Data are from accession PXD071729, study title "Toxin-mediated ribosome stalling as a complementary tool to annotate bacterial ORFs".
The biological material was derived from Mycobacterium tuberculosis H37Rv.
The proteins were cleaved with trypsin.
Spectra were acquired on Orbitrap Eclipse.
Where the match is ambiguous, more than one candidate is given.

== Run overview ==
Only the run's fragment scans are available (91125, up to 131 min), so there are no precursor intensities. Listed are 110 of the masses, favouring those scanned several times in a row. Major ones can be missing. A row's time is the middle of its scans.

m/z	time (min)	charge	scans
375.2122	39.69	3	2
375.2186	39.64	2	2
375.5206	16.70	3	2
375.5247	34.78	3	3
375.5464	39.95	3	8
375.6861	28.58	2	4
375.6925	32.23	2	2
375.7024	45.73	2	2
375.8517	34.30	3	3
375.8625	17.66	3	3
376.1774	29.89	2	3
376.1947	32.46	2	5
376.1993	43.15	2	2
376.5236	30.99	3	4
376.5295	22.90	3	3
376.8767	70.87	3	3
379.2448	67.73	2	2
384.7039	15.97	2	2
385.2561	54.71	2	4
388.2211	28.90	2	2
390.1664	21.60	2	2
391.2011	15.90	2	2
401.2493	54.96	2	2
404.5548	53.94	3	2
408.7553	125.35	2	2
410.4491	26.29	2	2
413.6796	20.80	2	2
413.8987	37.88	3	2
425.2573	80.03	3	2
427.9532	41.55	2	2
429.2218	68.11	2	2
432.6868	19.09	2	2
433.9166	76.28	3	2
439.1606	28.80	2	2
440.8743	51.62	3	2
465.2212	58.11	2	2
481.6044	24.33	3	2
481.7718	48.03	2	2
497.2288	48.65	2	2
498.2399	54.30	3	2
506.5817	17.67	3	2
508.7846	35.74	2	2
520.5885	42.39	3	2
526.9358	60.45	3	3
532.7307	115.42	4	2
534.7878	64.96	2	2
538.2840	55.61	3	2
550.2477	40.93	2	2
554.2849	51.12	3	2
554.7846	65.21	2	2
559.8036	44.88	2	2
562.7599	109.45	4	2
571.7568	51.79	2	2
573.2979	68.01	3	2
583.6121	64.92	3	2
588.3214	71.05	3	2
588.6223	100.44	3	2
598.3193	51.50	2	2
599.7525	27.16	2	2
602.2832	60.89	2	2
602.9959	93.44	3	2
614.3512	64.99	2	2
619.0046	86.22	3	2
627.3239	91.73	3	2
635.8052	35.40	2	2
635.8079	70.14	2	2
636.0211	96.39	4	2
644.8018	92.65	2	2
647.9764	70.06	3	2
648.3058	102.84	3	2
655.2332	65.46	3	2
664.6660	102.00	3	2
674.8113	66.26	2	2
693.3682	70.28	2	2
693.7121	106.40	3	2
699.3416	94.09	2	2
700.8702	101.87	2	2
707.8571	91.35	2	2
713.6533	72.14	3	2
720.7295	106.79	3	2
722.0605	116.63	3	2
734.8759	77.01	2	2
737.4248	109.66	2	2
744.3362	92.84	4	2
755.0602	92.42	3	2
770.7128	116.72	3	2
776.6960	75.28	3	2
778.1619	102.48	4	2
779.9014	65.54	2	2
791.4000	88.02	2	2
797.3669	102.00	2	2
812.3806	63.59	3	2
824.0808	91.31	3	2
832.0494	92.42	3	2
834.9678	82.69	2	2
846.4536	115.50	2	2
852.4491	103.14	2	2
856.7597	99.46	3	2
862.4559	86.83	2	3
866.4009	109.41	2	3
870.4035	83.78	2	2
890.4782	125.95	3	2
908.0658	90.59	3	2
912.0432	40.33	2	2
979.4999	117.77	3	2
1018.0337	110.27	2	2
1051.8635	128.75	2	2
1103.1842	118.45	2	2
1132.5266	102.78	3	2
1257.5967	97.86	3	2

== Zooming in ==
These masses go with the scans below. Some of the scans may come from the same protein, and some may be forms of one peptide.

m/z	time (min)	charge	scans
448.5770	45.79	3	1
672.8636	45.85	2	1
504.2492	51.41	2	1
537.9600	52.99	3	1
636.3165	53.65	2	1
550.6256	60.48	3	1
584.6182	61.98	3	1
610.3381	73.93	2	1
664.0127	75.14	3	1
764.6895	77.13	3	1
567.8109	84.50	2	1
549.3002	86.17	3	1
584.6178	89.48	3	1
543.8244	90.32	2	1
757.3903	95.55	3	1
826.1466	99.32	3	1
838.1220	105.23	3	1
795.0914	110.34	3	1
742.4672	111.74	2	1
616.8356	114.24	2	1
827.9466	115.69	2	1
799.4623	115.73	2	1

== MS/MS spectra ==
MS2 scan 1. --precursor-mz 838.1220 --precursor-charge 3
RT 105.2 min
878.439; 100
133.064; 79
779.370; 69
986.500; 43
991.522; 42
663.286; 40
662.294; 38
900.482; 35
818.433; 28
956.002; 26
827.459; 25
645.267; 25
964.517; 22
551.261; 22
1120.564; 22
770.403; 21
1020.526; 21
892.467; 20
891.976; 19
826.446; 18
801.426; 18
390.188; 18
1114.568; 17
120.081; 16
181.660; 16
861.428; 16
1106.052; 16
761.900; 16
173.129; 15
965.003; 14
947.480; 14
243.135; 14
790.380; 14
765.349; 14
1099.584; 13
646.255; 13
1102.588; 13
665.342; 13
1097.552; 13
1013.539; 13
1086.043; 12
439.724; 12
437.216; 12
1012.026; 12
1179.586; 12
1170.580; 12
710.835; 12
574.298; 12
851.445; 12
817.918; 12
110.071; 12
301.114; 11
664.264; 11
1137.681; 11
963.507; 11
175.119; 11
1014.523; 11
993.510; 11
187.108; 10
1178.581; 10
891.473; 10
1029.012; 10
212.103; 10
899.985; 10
Suggested sequence: KLSAASVAVADLASQLGGAGGLGDAVGR at M+1
Confidence: tentative, 60%
Alternatives: other - tentative, 40%
Ions assigned: 986.500 is y12 | 892.467 is y20^2+ | 801.426 is y9 | 1099.584 is y13 | 1012.026 is y23-H2O^2+ | 574.298 is y6 | 175.119 is y1

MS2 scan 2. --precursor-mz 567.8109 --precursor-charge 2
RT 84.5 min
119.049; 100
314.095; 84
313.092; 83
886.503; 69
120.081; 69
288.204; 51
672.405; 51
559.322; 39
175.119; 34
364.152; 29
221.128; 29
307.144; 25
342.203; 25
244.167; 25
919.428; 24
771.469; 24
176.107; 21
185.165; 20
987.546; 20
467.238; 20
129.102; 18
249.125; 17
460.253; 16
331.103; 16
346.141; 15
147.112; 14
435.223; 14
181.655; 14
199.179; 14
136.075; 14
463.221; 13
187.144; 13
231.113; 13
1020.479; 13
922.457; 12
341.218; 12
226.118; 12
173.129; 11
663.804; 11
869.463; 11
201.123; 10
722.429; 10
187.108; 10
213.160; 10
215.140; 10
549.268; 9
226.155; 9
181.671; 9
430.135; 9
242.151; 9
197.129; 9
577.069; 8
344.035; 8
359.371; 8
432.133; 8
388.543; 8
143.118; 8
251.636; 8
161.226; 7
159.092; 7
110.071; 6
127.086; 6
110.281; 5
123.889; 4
Suggested sequence: FTDVIVGDLR
Confidence: confident, 99%
Ions assigned: 886.503 is y8 | 120.081 is imm F | 288.204 is y2 | 672.405 is y6 | 559.322 is y5 | 175.119 is y1 | 364.152 is b3 | 221.128 is a2 | 771.469 is y7 | 987.546 is y9 | 249.125 is b2 | 460.253 is y4 | 346.141 is b3-H2O | 435.223 is a4 | 463.221 is b4 | 231.113 is b2-H2O

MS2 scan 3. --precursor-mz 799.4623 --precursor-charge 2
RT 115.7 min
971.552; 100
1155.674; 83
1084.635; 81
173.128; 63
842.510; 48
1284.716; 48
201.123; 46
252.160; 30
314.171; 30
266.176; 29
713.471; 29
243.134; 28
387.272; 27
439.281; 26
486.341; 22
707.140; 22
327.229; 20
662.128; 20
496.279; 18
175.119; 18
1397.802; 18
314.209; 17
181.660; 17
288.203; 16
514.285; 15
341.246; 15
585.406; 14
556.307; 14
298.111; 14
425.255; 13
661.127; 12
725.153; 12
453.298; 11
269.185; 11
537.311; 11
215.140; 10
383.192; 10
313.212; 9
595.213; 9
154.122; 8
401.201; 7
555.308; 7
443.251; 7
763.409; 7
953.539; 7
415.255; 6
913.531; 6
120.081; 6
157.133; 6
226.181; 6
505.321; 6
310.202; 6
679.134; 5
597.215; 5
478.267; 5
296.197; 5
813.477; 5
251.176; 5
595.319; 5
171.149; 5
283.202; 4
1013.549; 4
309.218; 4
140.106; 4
Suggested sequence: SILEALEEQVVVLR
Confidence: confident, 99%
Ions assigned: 971.552 is y8 | 1155.674 is y10 | 1084.635 is y9 | 173.128 is a2 | 842.510 is y7 | 1284.716 is y11 | 201.123 is b2 | 314.171 is int LEA | 713.471 is y6 | 243.134 is int LE | 387.272 is y3 | 486.341 is y4 | 496.279 is b5-H2O | 175.119 is y1 | 1397.802 is y12 | 314.209 is b3 | 288.203 is y2 | 514.285 is b5 | 585.406 is y5 | 215.140 is int LE-CO | 443.251 is b4 | 953.539 is y8-H2O | 415.255 is a4 | 296.197 is b3-H2O

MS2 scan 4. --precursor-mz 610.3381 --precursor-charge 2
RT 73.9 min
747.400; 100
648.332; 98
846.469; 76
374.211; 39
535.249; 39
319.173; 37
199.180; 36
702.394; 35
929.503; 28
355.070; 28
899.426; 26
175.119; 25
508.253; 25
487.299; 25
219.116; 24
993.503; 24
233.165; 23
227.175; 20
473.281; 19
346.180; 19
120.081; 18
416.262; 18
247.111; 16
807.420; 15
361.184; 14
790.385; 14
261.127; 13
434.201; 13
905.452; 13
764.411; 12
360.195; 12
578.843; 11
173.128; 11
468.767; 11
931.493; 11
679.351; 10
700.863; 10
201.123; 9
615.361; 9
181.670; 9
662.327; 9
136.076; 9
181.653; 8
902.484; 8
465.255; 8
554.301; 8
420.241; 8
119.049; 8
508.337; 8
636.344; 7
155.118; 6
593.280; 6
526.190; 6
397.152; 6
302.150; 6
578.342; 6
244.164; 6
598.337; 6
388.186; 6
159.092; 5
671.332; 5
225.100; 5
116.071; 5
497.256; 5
Suggested sequence: LLM(ox)VVITDSGR
Confidence: confident, 99%
Ions assigned: 747.400 is y7 | 648.332 is y6 | 846.469 is y8 | 374.211 is b3 | 535.249 is y5 | 319.173 is y3 | 199.180 is a2 | 929.503 is y9-CH4SO | 175.119 is y1 | 219.116 is int M(ox)V-CO | 993.503 is y9 | 227.175 is b2 | 473.281 is b4 | 346.180 is int M(ox)VV | 247.111 is int M(ox)V | 261.127 is int LM(ox) | 434.201 is y4 | 360.195 is int LM(ox)V | 465.255 is y9-CH4SO^2+ | 578.342 is parent-CH4SO^2+ | 497.256 is y9^2+

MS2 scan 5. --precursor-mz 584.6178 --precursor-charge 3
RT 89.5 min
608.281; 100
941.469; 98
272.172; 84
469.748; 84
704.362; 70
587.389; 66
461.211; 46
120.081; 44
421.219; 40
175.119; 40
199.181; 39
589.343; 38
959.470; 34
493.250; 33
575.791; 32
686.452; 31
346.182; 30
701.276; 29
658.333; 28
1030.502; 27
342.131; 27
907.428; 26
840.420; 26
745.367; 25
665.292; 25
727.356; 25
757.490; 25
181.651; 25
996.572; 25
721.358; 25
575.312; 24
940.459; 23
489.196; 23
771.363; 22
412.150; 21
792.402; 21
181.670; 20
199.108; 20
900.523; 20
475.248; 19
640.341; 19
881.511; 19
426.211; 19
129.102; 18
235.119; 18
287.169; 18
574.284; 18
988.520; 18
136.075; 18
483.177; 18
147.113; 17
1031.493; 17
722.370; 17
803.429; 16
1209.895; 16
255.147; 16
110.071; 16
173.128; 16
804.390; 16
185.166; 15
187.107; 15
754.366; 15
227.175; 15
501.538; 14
Suggested sequence: IPEDFPDPHDFVPAR
Confidence: confident, 98%
Ions assigned: 469.748 is y8^2+ | 704.362 is y6 | 120.081 is imm F | 421.219 is y7^2+ | 175.119 is y1 | 589.343 is y5 | 575.791 is y10^2+ | 701.276 is int PEDFPD | 342.131 is int PED | 489.196 is int PEDF | 771.363 is y13^2+ | 110.071 is imm H

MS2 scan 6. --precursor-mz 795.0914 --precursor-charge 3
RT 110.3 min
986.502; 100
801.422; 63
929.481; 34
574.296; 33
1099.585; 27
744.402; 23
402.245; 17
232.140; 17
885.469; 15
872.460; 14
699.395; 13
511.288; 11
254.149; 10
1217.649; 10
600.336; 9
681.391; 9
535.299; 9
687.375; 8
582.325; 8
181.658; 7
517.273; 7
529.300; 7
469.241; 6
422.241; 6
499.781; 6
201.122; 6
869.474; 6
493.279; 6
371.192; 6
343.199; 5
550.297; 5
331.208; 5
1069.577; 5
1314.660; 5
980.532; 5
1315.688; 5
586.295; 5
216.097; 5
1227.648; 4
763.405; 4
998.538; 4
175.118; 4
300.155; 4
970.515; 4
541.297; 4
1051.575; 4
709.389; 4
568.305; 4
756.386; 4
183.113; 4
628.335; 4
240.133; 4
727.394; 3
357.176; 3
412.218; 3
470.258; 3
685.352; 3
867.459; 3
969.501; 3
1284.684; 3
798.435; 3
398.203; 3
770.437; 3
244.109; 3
Suggested sequence: LSAASVAVADLASQLGGAGGLGDAVGR
Confidence: confident, 99%
Ions assigned: 986.502 is y12 | 801.422 is y9 | 929.481 is y11 | 574.296 is y6 | 1099.585 is y13 | 744.402 is y8 | 402.245 is y4 | 232.140 is y2 | 885.469 is b10 | 872.460 is y10 | 699.395 is b8 | 511.288 is b6-H2O | 254.149 is b3-H2O | 600.336 is b7 | 681.391 is b8-H2O | 687.375 is y7 | 582.325 is b7-H2O | 517.273 is y5 | 529.300 is b6 | 201.122 is b2 | 371.192 is int ADLA | 343.199 is b4 | 550.297 is y13^2+ | 331.208 is y3 | 1069.577 is b12 | 1314.660 is y15 | 980.532 is b11-H2O | 216.097 is int SQ | 1227.648 is y14 | 998.538 is b11 | 175.118 is y1 | 300.155 is int ADL | 541.297 is y13-H2O^2+ | 1051.575 is b12-H2O | 183.113 is b2-H2O | 357.176 is int AVAD | 412.218 is b5-H2O | 867.459 is b10-H2O | 1284.684 is b14 | 770.437 is b9

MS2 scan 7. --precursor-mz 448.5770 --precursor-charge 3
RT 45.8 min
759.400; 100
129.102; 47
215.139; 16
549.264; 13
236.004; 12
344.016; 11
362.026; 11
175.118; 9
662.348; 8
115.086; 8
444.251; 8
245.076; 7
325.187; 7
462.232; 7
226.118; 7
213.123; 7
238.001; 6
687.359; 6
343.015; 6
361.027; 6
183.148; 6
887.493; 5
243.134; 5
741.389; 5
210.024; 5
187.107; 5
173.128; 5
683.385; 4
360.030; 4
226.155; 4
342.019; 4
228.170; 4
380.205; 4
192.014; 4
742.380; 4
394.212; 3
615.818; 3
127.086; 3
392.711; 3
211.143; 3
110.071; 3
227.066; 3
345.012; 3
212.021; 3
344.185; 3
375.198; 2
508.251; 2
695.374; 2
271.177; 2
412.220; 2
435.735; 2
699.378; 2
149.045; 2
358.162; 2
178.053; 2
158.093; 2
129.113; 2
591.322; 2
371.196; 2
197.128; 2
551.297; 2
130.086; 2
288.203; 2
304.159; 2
Suggested sequence: LEDVKPLSSAER
Confidence: confident, 99%
Ions assigned: 759.400 is y7 | 215.139 is a2 | 549.264 is y5 | 175.118 is y1 | 662.348 is y6 | 444.251 is y8^2+ | 245.076 is int ED | 462.232 is y4 | 183.148 is int PL-CO | 887.493 is y8 | 243.134 is b2 | 741.389 is y7-H2O | 226.155 is int KP | 228.170 is int VK | 380.205 is y7^2+ | 742.380 is y7-NH3 | 615.818 is y11^2+ | 211.143 is int PL | 227.066 is int ED-H2O | 375.198 is y3 | 435.735 is y8-NH3^2+ | 358.162 is b3 | 158.093 is y1-NH3 | 129.113 is imm R | 371.196 is y7-H2O^2+ | 551.297 is y10^2+ | 304.159 is y2

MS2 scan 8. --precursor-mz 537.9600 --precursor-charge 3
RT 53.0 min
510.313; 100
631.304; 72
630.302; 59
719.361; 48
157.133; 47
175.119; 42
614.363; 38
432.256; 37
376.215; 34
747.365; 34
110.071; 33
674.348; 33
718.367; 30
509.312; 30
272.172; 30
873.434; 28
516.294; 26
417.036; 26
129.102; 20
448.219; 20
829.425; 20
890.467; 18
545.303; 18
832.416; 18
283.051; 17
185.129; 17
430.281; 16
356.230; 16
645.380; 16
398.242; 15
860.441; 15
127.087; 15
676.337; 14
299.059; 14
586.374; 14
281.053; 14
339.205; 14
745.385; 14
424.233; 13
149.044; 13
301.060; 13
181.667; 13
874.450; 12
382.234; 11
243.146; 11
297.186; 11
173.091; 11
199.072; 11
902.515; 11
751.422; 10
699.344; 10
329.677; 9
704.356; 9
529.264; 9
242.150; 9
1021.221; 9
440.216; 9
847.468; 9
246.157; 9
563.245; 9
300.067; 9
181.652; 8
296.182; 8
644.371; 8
Suggested sequence: RAITTAHLALDSADR at M+1
Confidence: confident, 99%
Ions assigned: 175.119 is y1 | 614.363 is b6 | 376.215 is b7^2+ | 747.365 is y7 | 110.071 is imm H | 448.219 is y4 | 751.422 is b7 | 563.245 is y5

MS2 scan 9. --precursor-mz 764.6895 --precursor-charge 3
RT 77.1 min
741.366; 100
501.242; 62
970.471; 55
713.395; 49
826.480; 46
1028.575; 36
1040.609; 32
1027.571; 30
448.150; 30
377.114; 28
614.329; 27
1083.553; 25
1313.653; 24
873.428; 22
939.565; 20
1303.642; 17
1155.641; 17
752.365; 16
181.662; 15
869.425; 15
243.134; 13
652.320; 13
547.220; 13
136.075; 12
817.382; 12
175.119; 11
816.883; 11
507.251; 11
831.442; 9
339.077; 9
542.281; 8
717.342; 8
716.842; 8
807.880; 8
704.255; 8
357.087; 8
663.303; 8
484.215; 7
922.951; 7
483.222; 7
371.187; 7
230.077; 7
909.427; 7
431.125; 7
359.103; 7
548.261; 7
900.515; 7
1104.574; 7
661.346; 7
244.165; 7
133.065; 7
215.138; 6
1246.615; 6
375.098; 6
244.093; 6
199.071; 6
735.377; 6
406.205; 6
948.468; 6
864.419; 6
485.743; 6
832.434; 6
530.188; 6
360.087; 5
Suggested sequence: NDM(ox)AVLEAEGYITQPHTSSGR
Confidence: confident, 99%
Ions assigned: 741.366 is y7 | 970.471 is y9 | 448.150 is b4 | 377.114 is b3 | 1083.553 is y10 | 873.428 is y16^2+ | 1303.642 is y12 | 752.365 is y14^2+ | 869.425 is y8 | 243.134 is int LE | 652.320 is y12^2+ | 547.220 is b5 | 136.075 is imm Y | 817.382 is y15^2+ iso1 | 175.119 is y1 | 816.883 is y15^2+ | 507.251 is y5 | 542.281 is y10^2+ | 717.342 is y13^2+ iso1 | 716.842 is y13^2+ | 807.880 is y15-H2O^2+ | 483.222 is b5-CH4SO | 371.187 is y7^2+ | 230.077 is b2 | 431.125 is b4-NH3 | 359.103 is b3-H2O | 215.138 is int IT | 1246.615 is y11 | 406.205 is y4 | 864.419 is y16-H2O^2+ | 485.743 is y9^2+ | 530.188 is b5-NH3 | 360.087 is b3-NH3

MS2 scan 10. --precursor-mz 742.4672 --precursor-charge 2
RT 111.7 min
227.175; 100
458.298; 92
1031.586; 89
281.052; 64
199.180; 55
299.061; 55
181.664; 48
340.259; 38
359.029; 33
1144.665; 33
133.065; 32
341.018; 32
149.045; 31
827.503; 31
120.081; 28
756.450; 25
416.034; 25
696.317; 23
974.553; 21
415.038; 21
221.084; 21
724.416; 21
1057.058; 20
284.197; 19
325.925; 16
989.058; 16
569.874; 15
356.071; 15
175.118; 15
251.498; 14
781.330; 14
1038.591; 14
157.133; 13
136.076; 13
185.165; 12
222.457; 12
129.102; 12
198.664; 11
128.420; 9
Suggested sequence: LLLIGFAAGAVPTLK
Confidence: confident, 99%
Ions assigned: 227.175 is b2 | 458.298 is y4 | 1031.586 is y11 | 199.180 is a2 | 340.259 is b3 | 1144.665 is y12 | 827.503 is y9 | 120.081 is imm F | 756.450 is y8 | 974.553 is y10 | 284.197 is int LIG | 129.102 is y1-H2O

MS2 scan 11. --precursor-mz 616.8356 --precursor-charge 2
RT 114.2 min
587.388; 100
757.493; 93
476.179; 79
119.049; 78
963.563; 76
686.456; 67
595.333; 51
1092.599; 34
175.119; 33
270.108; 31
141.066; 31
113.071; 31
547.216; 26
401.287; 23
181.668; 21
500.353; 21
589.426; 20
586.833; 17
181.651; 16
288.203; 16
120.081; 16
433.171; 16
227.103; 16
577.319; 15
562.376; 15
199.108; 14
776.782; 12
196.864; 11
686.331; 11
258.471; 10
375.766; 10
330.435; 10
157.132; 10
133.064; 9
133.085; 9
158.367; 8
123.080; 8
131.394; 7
Suggested sequence: (ac)-M(ox)ANTGSLVLLR
Confidence: tentative, 60%
Alternatives: other - tentative, 40%
Ions assigned: 757.493 is y7 | 476.179 is b4 | 175.119 is y1 | 401.287 is y3 | 500.353 is y4 | 288.203 is y2

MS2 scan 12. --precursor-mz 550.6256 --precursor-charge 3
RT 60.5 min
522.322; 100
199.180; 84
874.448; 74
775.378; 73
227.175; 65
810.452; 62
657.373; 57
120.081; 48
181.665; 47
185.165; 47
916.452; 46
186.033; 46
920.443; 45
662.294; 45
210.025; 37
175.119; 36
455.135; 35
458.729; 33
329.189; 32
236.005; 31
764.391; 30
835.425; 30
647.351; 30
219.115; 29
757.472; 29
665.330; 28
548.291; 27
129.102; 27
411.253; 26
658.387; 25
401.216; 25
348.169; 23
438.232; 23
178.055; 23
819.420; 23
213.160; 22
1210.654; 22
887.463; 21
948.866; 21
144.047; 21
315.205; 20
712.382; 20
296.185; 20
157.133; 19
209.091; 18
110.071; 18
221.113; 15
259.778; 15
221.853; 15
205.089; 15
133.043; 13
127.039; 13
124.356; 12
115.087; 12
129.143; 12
Suggested sequence: IHEGDLVAASPAISNR
Confidence: leaning, 65%
Alternatives: other - doubtful, 35%
Ions assigned: 657.373 is y6 | 175.119 is y1 | 329.189 is y6^2+ | 764.391 is b7 | 835.425 is b8 | 219.115 is b4^2+ | 665.330 is b6 | 110.071 is imm H

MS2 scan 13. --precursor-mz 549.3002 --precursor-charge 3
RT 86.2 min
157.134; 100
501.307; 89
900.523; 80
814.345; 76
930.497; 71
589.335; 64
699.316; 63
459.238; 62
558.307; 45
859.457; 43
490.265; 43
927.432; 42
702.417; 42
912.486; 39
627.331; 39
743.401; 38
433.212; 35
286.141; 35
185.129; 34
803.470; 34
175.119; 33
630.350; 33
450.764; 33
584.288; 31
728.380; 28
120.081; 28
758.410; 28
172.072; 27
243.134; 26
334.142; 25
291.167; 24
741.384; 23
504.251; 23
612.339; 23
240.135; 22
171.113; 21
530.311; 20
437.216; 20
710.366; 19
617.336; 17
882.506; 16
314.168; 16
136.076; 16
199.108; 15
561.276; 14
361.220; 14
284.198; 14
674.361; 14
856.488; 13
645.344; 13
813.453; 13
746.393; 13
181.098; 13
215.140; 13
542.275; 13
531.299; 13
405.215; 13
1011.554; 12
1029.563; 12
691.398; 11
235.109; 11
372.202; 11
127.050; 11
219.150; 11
Suggested sequence: AIVADFVATQEPIGSK
Confidence: confident, 99%
Ions assigned: 157.134 is a2 | 501.307 is y5 | 930.497 is y9 | 589.335 is a6 | 859.457 is y8 | 912.486 is y9-H2O | 433.212 is int VADF | 286.141 is int VAD | 185.129 is b2 | 630.350 is y6 | 120.081 is imm F | 758.410 is y7 | 334.142 is int ADF | 291.167 is y3 | 741.384 is y7-NH3 | 612.339 is y6-H2O | 617.336 is b6 | 284.198 is b3 | 1011.554 is y10-H2O | 1029.563 is y10

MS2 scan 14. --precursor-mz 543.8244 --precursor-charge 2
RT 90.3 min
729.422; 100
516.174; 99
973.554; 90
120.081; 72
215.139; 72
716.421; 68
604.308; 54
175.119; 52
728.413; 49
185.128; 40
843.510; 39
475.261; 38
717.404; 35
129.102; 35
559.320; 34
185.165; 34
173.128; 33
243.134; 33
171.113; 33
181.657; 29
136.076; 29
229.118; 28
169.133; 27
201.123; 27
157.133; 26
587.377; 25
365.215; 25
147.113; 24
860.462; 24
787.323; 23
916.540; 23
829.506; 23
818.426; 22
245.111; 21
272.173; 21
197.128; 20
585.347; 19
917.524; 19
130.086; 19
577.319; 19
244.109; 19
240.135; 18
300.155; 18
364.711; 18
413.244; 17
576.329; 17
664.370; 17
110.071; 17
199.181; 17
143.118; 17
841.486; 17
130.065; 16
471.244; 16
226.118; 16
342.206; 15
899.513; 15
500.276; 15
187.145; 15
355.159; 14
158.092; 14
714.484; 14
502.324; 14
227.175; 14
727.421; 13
Suggested sequence: LGSIELDLVK
Confidence: confident, 99%
Ions assigned: 973.554 is y9 | 716.421 is y6 | 129.102 is y1-H2O | 171.113 is b2 | 587.377 is y5 | 147.113 is y1 | 916.540 is y8 | 829.506 is y7 | 130.086 is y1-NH3 | 240.135 is b3-H2O | 143.118 is a2 | 899.513 is y8-NH3 | 500.276 is b5

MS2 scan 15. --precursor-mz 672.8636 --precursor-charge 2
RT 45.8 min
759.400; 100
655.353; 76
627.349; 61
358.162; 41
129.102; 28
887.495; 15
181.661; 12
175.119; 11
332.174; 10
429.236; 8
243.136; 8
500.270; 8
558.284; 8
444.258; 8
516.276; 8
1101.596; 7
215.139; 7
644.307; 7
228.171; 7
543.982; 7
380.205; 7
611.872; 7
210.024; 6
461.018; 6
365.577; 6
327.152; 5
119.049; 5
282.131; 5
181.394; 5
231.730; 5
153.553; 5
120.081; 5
Suggested sequence: LEDVKPLSSAER at M+1
Confidence: fairly confident, 85%
Alternatives: other - doubtful, 15%
Ions assigned: 759.400 is y7 | 358.162 is b3 | 887.495 is y8 | 175.119 is y1 | 243.136 is b2 | 444.258 is y8^2+ | 1101.596 is y10 | 215.139 is a2 | 228.171 is int VK | 380.205 is y7^2+

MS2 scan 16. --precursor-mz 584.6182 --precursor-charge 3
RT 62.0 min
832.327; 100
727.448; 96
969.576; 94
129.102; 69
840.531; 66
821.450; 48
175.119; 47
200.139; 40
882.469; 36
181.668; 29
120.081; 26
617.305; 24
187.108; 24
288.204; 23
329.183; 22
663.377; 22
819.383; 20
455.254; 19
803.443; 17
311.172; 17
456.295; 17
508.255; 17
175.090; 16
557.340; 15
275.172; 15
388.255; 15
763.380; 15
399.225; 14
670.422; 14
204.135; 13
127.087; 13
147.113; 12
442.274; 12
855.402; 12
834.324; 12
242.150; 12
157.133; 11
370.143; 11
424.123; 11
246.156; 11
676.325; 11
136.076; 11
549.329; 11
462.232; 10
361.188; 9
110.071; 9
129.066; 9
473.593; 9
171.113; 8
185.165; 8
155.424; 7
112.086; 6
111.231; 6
Suggested sequence: VRDEC(cam)GDVGTFQLAGK
Confidence: fairly confident, 90%
Ions assigned: 832.327 is b7 | 129.102 is y1-H2O | 821.450 is y8 | 120.081 is b2-NH3^2+ | 187.108 is y2-NH3 | 663.377 is y6 | 803.443 is y8-H2O | 275.172 is y3 | 388.255 is y4 | 204.135 is y2 | 147.113 is y1 | 242.150 is int LAG | 112.086 is imm R-NH3
Likely co-fragmented peptide: AKELGLTPLAR, 2+, precursor 584.86. Ions: 175.119 is y1 | 200.139 is b2 | 246.156 is y2 | 329.183 is b3 | 456.295 is y4 | 557.340 is y5 | 670.422 is y6 | 727.448 is y7 | 840.531 is y8 | 969.576 is y9

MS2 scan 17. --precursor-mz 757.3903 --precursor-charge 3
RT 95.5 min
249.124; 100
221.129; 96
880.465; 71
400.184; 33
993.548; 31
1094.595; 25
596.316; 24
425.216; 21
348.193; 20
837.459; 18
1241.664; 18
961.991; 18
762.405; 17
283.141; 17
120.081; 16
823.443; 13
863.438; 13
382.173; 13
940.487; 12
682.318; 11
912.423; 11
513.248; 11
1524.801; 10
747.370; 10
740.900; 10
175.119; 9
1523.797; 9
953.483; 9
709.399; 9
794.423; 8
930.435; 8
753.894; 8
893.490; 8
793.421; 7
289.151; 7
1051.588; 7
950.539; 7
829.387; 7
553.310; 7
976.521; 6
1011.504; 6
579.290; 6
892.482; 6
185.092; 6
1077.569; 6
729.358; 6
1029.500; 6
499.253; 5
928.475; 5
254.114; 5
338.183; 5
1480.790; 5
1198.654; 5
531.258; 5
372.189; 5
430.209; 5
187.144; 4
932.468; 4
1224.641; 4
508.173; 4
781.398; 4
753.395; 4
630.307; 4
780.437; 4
Suggested sequence: ALVADIM(ox)NGRIANPPTDKSDR
Confidence: tentative, 60%
Alternatives: other - tentative, 40%
Ions assigned: 993.548 is b10-CH4SO | 1241.664 is b12 | 175.119 is y1 | 1011.504 is y9-H2O | 1029.500 is y9 | 1224.641 is b12-NH3

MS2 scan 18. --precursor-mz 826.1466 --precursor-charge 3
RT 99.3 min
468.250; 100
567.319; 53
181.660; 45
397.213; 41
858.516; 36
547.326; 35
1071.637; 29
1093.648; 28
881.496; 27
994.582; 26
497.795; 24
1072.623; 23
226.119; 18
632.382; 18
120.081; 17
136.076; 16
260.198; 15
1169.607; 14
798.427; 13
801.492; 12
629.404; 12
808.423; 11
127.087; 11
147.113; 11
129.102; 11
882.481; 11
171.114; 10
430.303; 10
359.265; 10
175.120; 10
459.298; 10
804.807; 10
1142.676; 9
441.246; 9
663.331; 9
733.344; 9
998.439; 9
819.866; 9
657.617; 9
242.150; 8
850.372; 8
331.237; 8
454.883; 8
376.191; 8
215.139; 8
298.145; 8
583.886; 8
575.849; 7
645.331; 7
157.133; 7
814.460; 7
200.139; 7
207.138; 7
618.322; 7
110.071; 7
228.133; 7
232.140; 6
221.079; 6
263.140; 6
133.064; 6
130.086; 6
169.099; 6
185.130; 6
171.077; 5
Suggested sequence: AALRPGDTVLVLGAAGGVGTAAVQIAK
Confidence: fairly confident, 90%
Ions assigned: 858.516 is y9 | 547.326 is b11^2+ | 1071.637 is y12 | 1093.648 is b11 | 881.496 is b9 | 994.582 is b10 | 497.795 is b10^2+ | 632.382 is b13^2+ | 801.492 is y8 | 629.404 is y6 | 147.113 is y1 | 129.102 is y1-H2O | 459.298 is y4 | 1142.676 is y13 | 441.246 is b9^2+ | 242.150 is int LGA | 331.237 is y3 | 130.086 is y1-NH3

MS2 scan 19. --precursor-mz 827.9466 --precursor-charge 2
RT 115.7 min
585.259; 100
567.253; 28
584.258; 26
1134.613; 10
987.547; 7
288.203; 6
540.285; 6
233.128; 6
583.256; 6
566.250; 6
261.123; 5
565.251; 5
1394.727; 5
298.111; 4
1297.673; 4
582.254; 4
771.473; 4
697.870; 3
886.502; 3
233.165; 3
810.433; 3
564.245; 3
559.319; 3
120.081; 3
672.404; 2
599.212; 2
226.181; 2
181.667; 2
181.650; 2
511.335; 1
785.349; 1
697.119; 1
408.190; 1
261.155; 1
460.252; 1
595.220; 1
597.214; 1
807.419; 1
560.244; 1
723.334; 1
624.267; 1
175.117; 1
Against scan 2, the neutral mass is about 520.27 Da heavier. Recurring here: scan 2's y1, y2, y4, y5, y6, y7, y8 and y9.
Suggested sequence: FLPYFTDVIVGDLR
Confidence: confident, 99%
Ions assigned: 1134.613 is y10 | 987.547 is y9 | 288.203 is y2 | 1394.727 is y12 | 1297.673 is y11 | 771.473 is y7 | 697.870 is y12^2+ | 886.502 is y8 | 233.165 is a2 | 559.319 is y5 | 120.081 is imm F | 672.404 is y6 | 408.190 is int PYF | 460.252 is y4 | 723.334 is int PYFTDV | 624.267 is int PYFTD | 175.117 is y1

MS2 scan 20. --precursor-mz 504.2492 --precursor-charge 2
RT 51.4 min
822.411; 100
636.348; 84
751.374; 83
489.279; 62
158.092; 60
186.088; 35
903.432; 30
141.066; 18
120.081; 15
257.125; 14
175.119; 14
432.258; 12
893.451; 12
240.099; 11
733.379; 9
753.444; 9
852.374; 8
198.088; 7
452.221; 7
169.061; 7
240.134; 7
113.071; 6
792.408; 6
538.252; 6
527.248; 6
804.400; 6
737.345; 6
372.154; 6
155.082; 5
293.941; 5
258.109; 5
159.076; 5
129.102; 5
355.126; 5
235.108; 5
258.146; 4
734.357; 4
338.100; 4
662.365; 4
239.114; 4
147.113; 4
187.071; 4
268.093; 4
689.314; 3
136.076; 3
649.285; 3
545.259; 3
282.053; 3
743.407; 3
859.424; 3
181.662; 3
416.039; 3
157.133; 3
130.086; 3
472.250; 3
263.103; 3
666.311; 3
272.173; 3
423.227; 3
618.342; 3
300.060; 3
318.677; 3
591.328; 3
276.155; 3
Suggested sequence: NAADFGGSLR
Confidence: confident, 99%
Ions assigned: 822.411 is y8 | 636.348 is y6 | 751.374 is y7 | 489.279 is y5 | 158.092 is a2 | 186.088 is b2 | 120.081 is imm F | 257.125 is b3 | 175.119 is y1 | 432.258 is y4 | 893.451 is y9 | 240.099 is b3-NH3 | 169.061 is b2-NH3 | 240.134 is int GSL-H2O | 804.400 is y8-H2O | 372.154 is b4 | 258.109 is int AAD | 159.076 is int AD-CO | 355.126 is b4-NH3 | 235.108 is int DF-CO | 258.146 is int GSL | 239.114 is b3-H2O | 187.071 is int AD | 472.250 is y5-NH3 | 263.103 is int DF | 618.342 is y6-H2O | 318.677 is y6^2+

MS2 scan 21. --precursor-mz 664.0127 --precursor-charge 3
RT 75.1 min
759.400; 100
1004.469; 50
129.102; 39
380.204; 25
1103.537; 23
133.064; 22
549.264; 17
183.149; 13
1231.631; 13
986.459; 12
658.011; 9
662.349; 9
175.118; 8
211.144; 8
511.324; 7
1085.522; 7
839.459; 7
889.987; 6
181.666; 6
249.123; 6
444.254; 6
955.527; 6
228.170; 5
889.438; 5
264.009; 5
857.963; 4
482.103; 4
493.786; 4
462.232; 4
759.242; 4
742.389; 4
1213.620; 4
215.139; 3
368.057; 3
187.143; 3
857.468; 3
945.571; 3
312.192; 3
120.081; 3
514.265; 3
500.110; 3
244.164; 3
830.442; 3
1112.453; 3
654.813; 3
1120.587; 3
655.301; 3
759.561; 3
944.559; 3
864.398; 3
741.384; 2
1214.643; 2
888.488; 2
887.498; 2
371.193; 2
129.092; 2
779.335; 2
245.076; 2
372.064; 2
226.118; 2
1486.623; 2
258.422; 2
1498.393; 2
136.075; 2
Against scan 7, this peptide measures about 646.31 Da heavier. Recurring here: scan 7's y1, y4, y5, y6, y7, y7^2+, y8 and y8^2+. Moved by the same mass: scan 7's b2 to 889.438 (b7 here), b3 to 1004.469 (b8 here).
Suggested sequence: EFVDRLEDVKPLSSAER
Confidence: confident, 99%
Ions assigned: 759.400 is y7 | 1004.469 is b8 | 380.204 is y7^2+ | 1103.537 is b9 | 549.264 is y5 | 183.149 is int PL-CO | 1231.631 is b10 | 986.459 is b8-H2O | 658.011 is parent-H2O^3+ | 662.349 is y6 | 175.118 is y1 | 211.144 is int PL | 1085.522 is b9-H2O | 249.123 is a2 | 444.254 is y8^2+ | 228.170 is int VK | 889.438 is b7 | 857.963 is y15^2+ iso1 | 493.786 is y9^2+ | 462.232 is y4 | 742.389 is b6-H2O | 1213.620 is b10-H2O | 857.468 is y15^2+ | 120.081 is imm F | 514.265 is int DRLE | 741.384 is y7-H2O | 887.498 is y8 | 245.076 is int ED

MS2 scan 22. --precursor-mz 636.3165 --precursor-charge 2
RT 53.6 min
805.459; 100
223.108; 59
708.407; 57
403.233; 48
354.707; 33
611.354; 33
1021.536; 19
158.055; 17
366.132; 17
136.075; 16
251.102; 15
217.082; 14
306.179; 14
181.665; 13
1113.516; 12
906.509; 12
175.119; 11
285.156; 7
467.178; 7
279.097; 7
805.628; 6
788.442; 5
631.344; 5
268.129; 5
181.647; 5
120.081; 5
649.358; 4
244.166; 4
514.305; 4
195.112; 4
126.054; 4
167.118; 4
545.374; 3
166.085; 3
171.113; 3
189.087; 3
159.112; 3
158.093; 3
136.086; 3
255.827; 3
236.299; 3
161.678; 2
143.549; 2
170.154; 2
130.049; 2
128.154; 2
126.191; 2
Suggested sequence: SYDTPPPPIER
Confidence: confident, 99%
Ions assigned: 805.459 is y7 | 223.108 is a2 | 708.407 is y6 | 403.233 is y7^2+ | 354.707 is y6^2+ | 611.354 is y5 | 1021.536 is y9 | 366.132 is b3 | 136.075 is imm Y | 251.102 is b2 | 217.082 is int DT | 306.179 is y5^2+ | 906.509 is y8 | 175.119 is y1 | 467.178 is b4 | 279.097 is int YD | 631.344 is int PPPPIE | 514.305 is y4 | 195.112 is int PP | 167.118 is int PP-CO | 189.087 is int DT-CO | 158.093 is y1-NH3

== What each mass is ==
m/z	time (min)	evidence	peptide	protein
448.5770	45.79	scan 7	LEDVKPLSSAER	hrcA
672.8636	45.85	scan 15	LEDVKPLSSAER at M+1	hrcA
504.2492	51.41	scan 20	NAADFGGSLR	hrcA
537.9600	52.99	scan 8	RAITTAHLALDSADR at M+1	gpmA
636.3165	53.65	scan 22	SYDTPPPPIER	gpmA
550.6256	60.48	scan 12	IHEGDLVAASPAISNR (uncertain)	cyp51, if the peptide is right
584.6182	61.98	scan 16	VRDEC(cam)GDVGTFQLAGK	cyp51
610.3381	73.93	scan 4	LLM(ox)VVITDSGR	hrcA
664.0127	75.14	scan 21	EFVDRLEDVKPLSSAER	hrcA
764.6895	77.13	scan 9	NDM(ox)AVLEAEGYITQPHTSSGR	hrcA
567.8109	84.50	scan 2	FTDVIVGDLR	gpmA
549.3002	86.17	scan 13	AIVADFVATQEPIGSK	hrcA
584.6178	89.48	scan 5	IPEDFPDPHDFVPAR	cyp51
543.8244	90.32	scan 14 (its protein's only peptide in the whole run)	LGSIELDLVK	DUF1707 domain-containing protein (I6Y1W7) (rests on one peptide)
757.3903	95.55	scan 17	ALVADIM(ox)NGRIANPPTDKSDR (uncertain)	cyp51, if the peptide is right
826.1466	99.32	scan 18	AALRPGDTVLVLGAAGGVGTAAVQIAK	Possible quinone oxidoreductase (NADPH:quinone oxidoreductase) (Zeta-crystallin) (P96826)
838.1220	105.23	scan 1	KLSAASVAVADLASQLGGAGGLGDAVGR at M+1 (uncertain)	hrcA, if the peptide is right
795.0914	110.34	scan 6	LSAASVAVADLASQLGGAGGLGDAVGR	hrcA
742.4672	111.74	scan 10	LLLIGFAAGAVPTLK	Possible quinone oxidoreductase (NADPH:quinone oxidoreductase) (Zeta-crystallin) (P96826)
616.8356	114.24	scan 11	(ac)-M(ox)ANTGSLVLLR (uncertain)	gpmA, if the peptide is right
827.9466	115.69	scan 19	FLPYFTDVIVGDLR	gpmA
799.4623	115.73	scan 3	SILEALEEQVVVLR	hrcA

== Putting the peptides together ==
- Scans 2, 8, 19 and 22: 4 peptides of 2,3-bisphosphoglycerate-dependent phosphoglycerate mutase (gpmA, P9WIC9). These scans cover residues 63-77, 119-129 and 160-173 of its 249 residues. Scan 11 may belong here too.
- Scans 3, 4, 6, 7, 9, 13, 15, 20 and 21: 8 peptides of Heat-inducible transcription repressor HrcA (hrcA, P9WMK3). These scans cover residues 14-29, 46-66, 75-91, 148-158, 191-217 and 245-268 of its 343 residues. Scan 1 may belong here too.
- Scans 5 and 16: 2 peptides of Sterol 14alpha-demethylase (cyp51, P9WPP9). These scans cover residues 33-48 and 355-369 of its 451 residues. Scans 12 and 17 may belong here too.
- Scans 10 and 18: 2 peptides of Possible quinone oxidoreductase (NADPH:quinone oxidoreductase) (Zeta-crystallin) (Rv0149, P96826). These scans cover residues 134-160 and 233-247 of its 322 residues.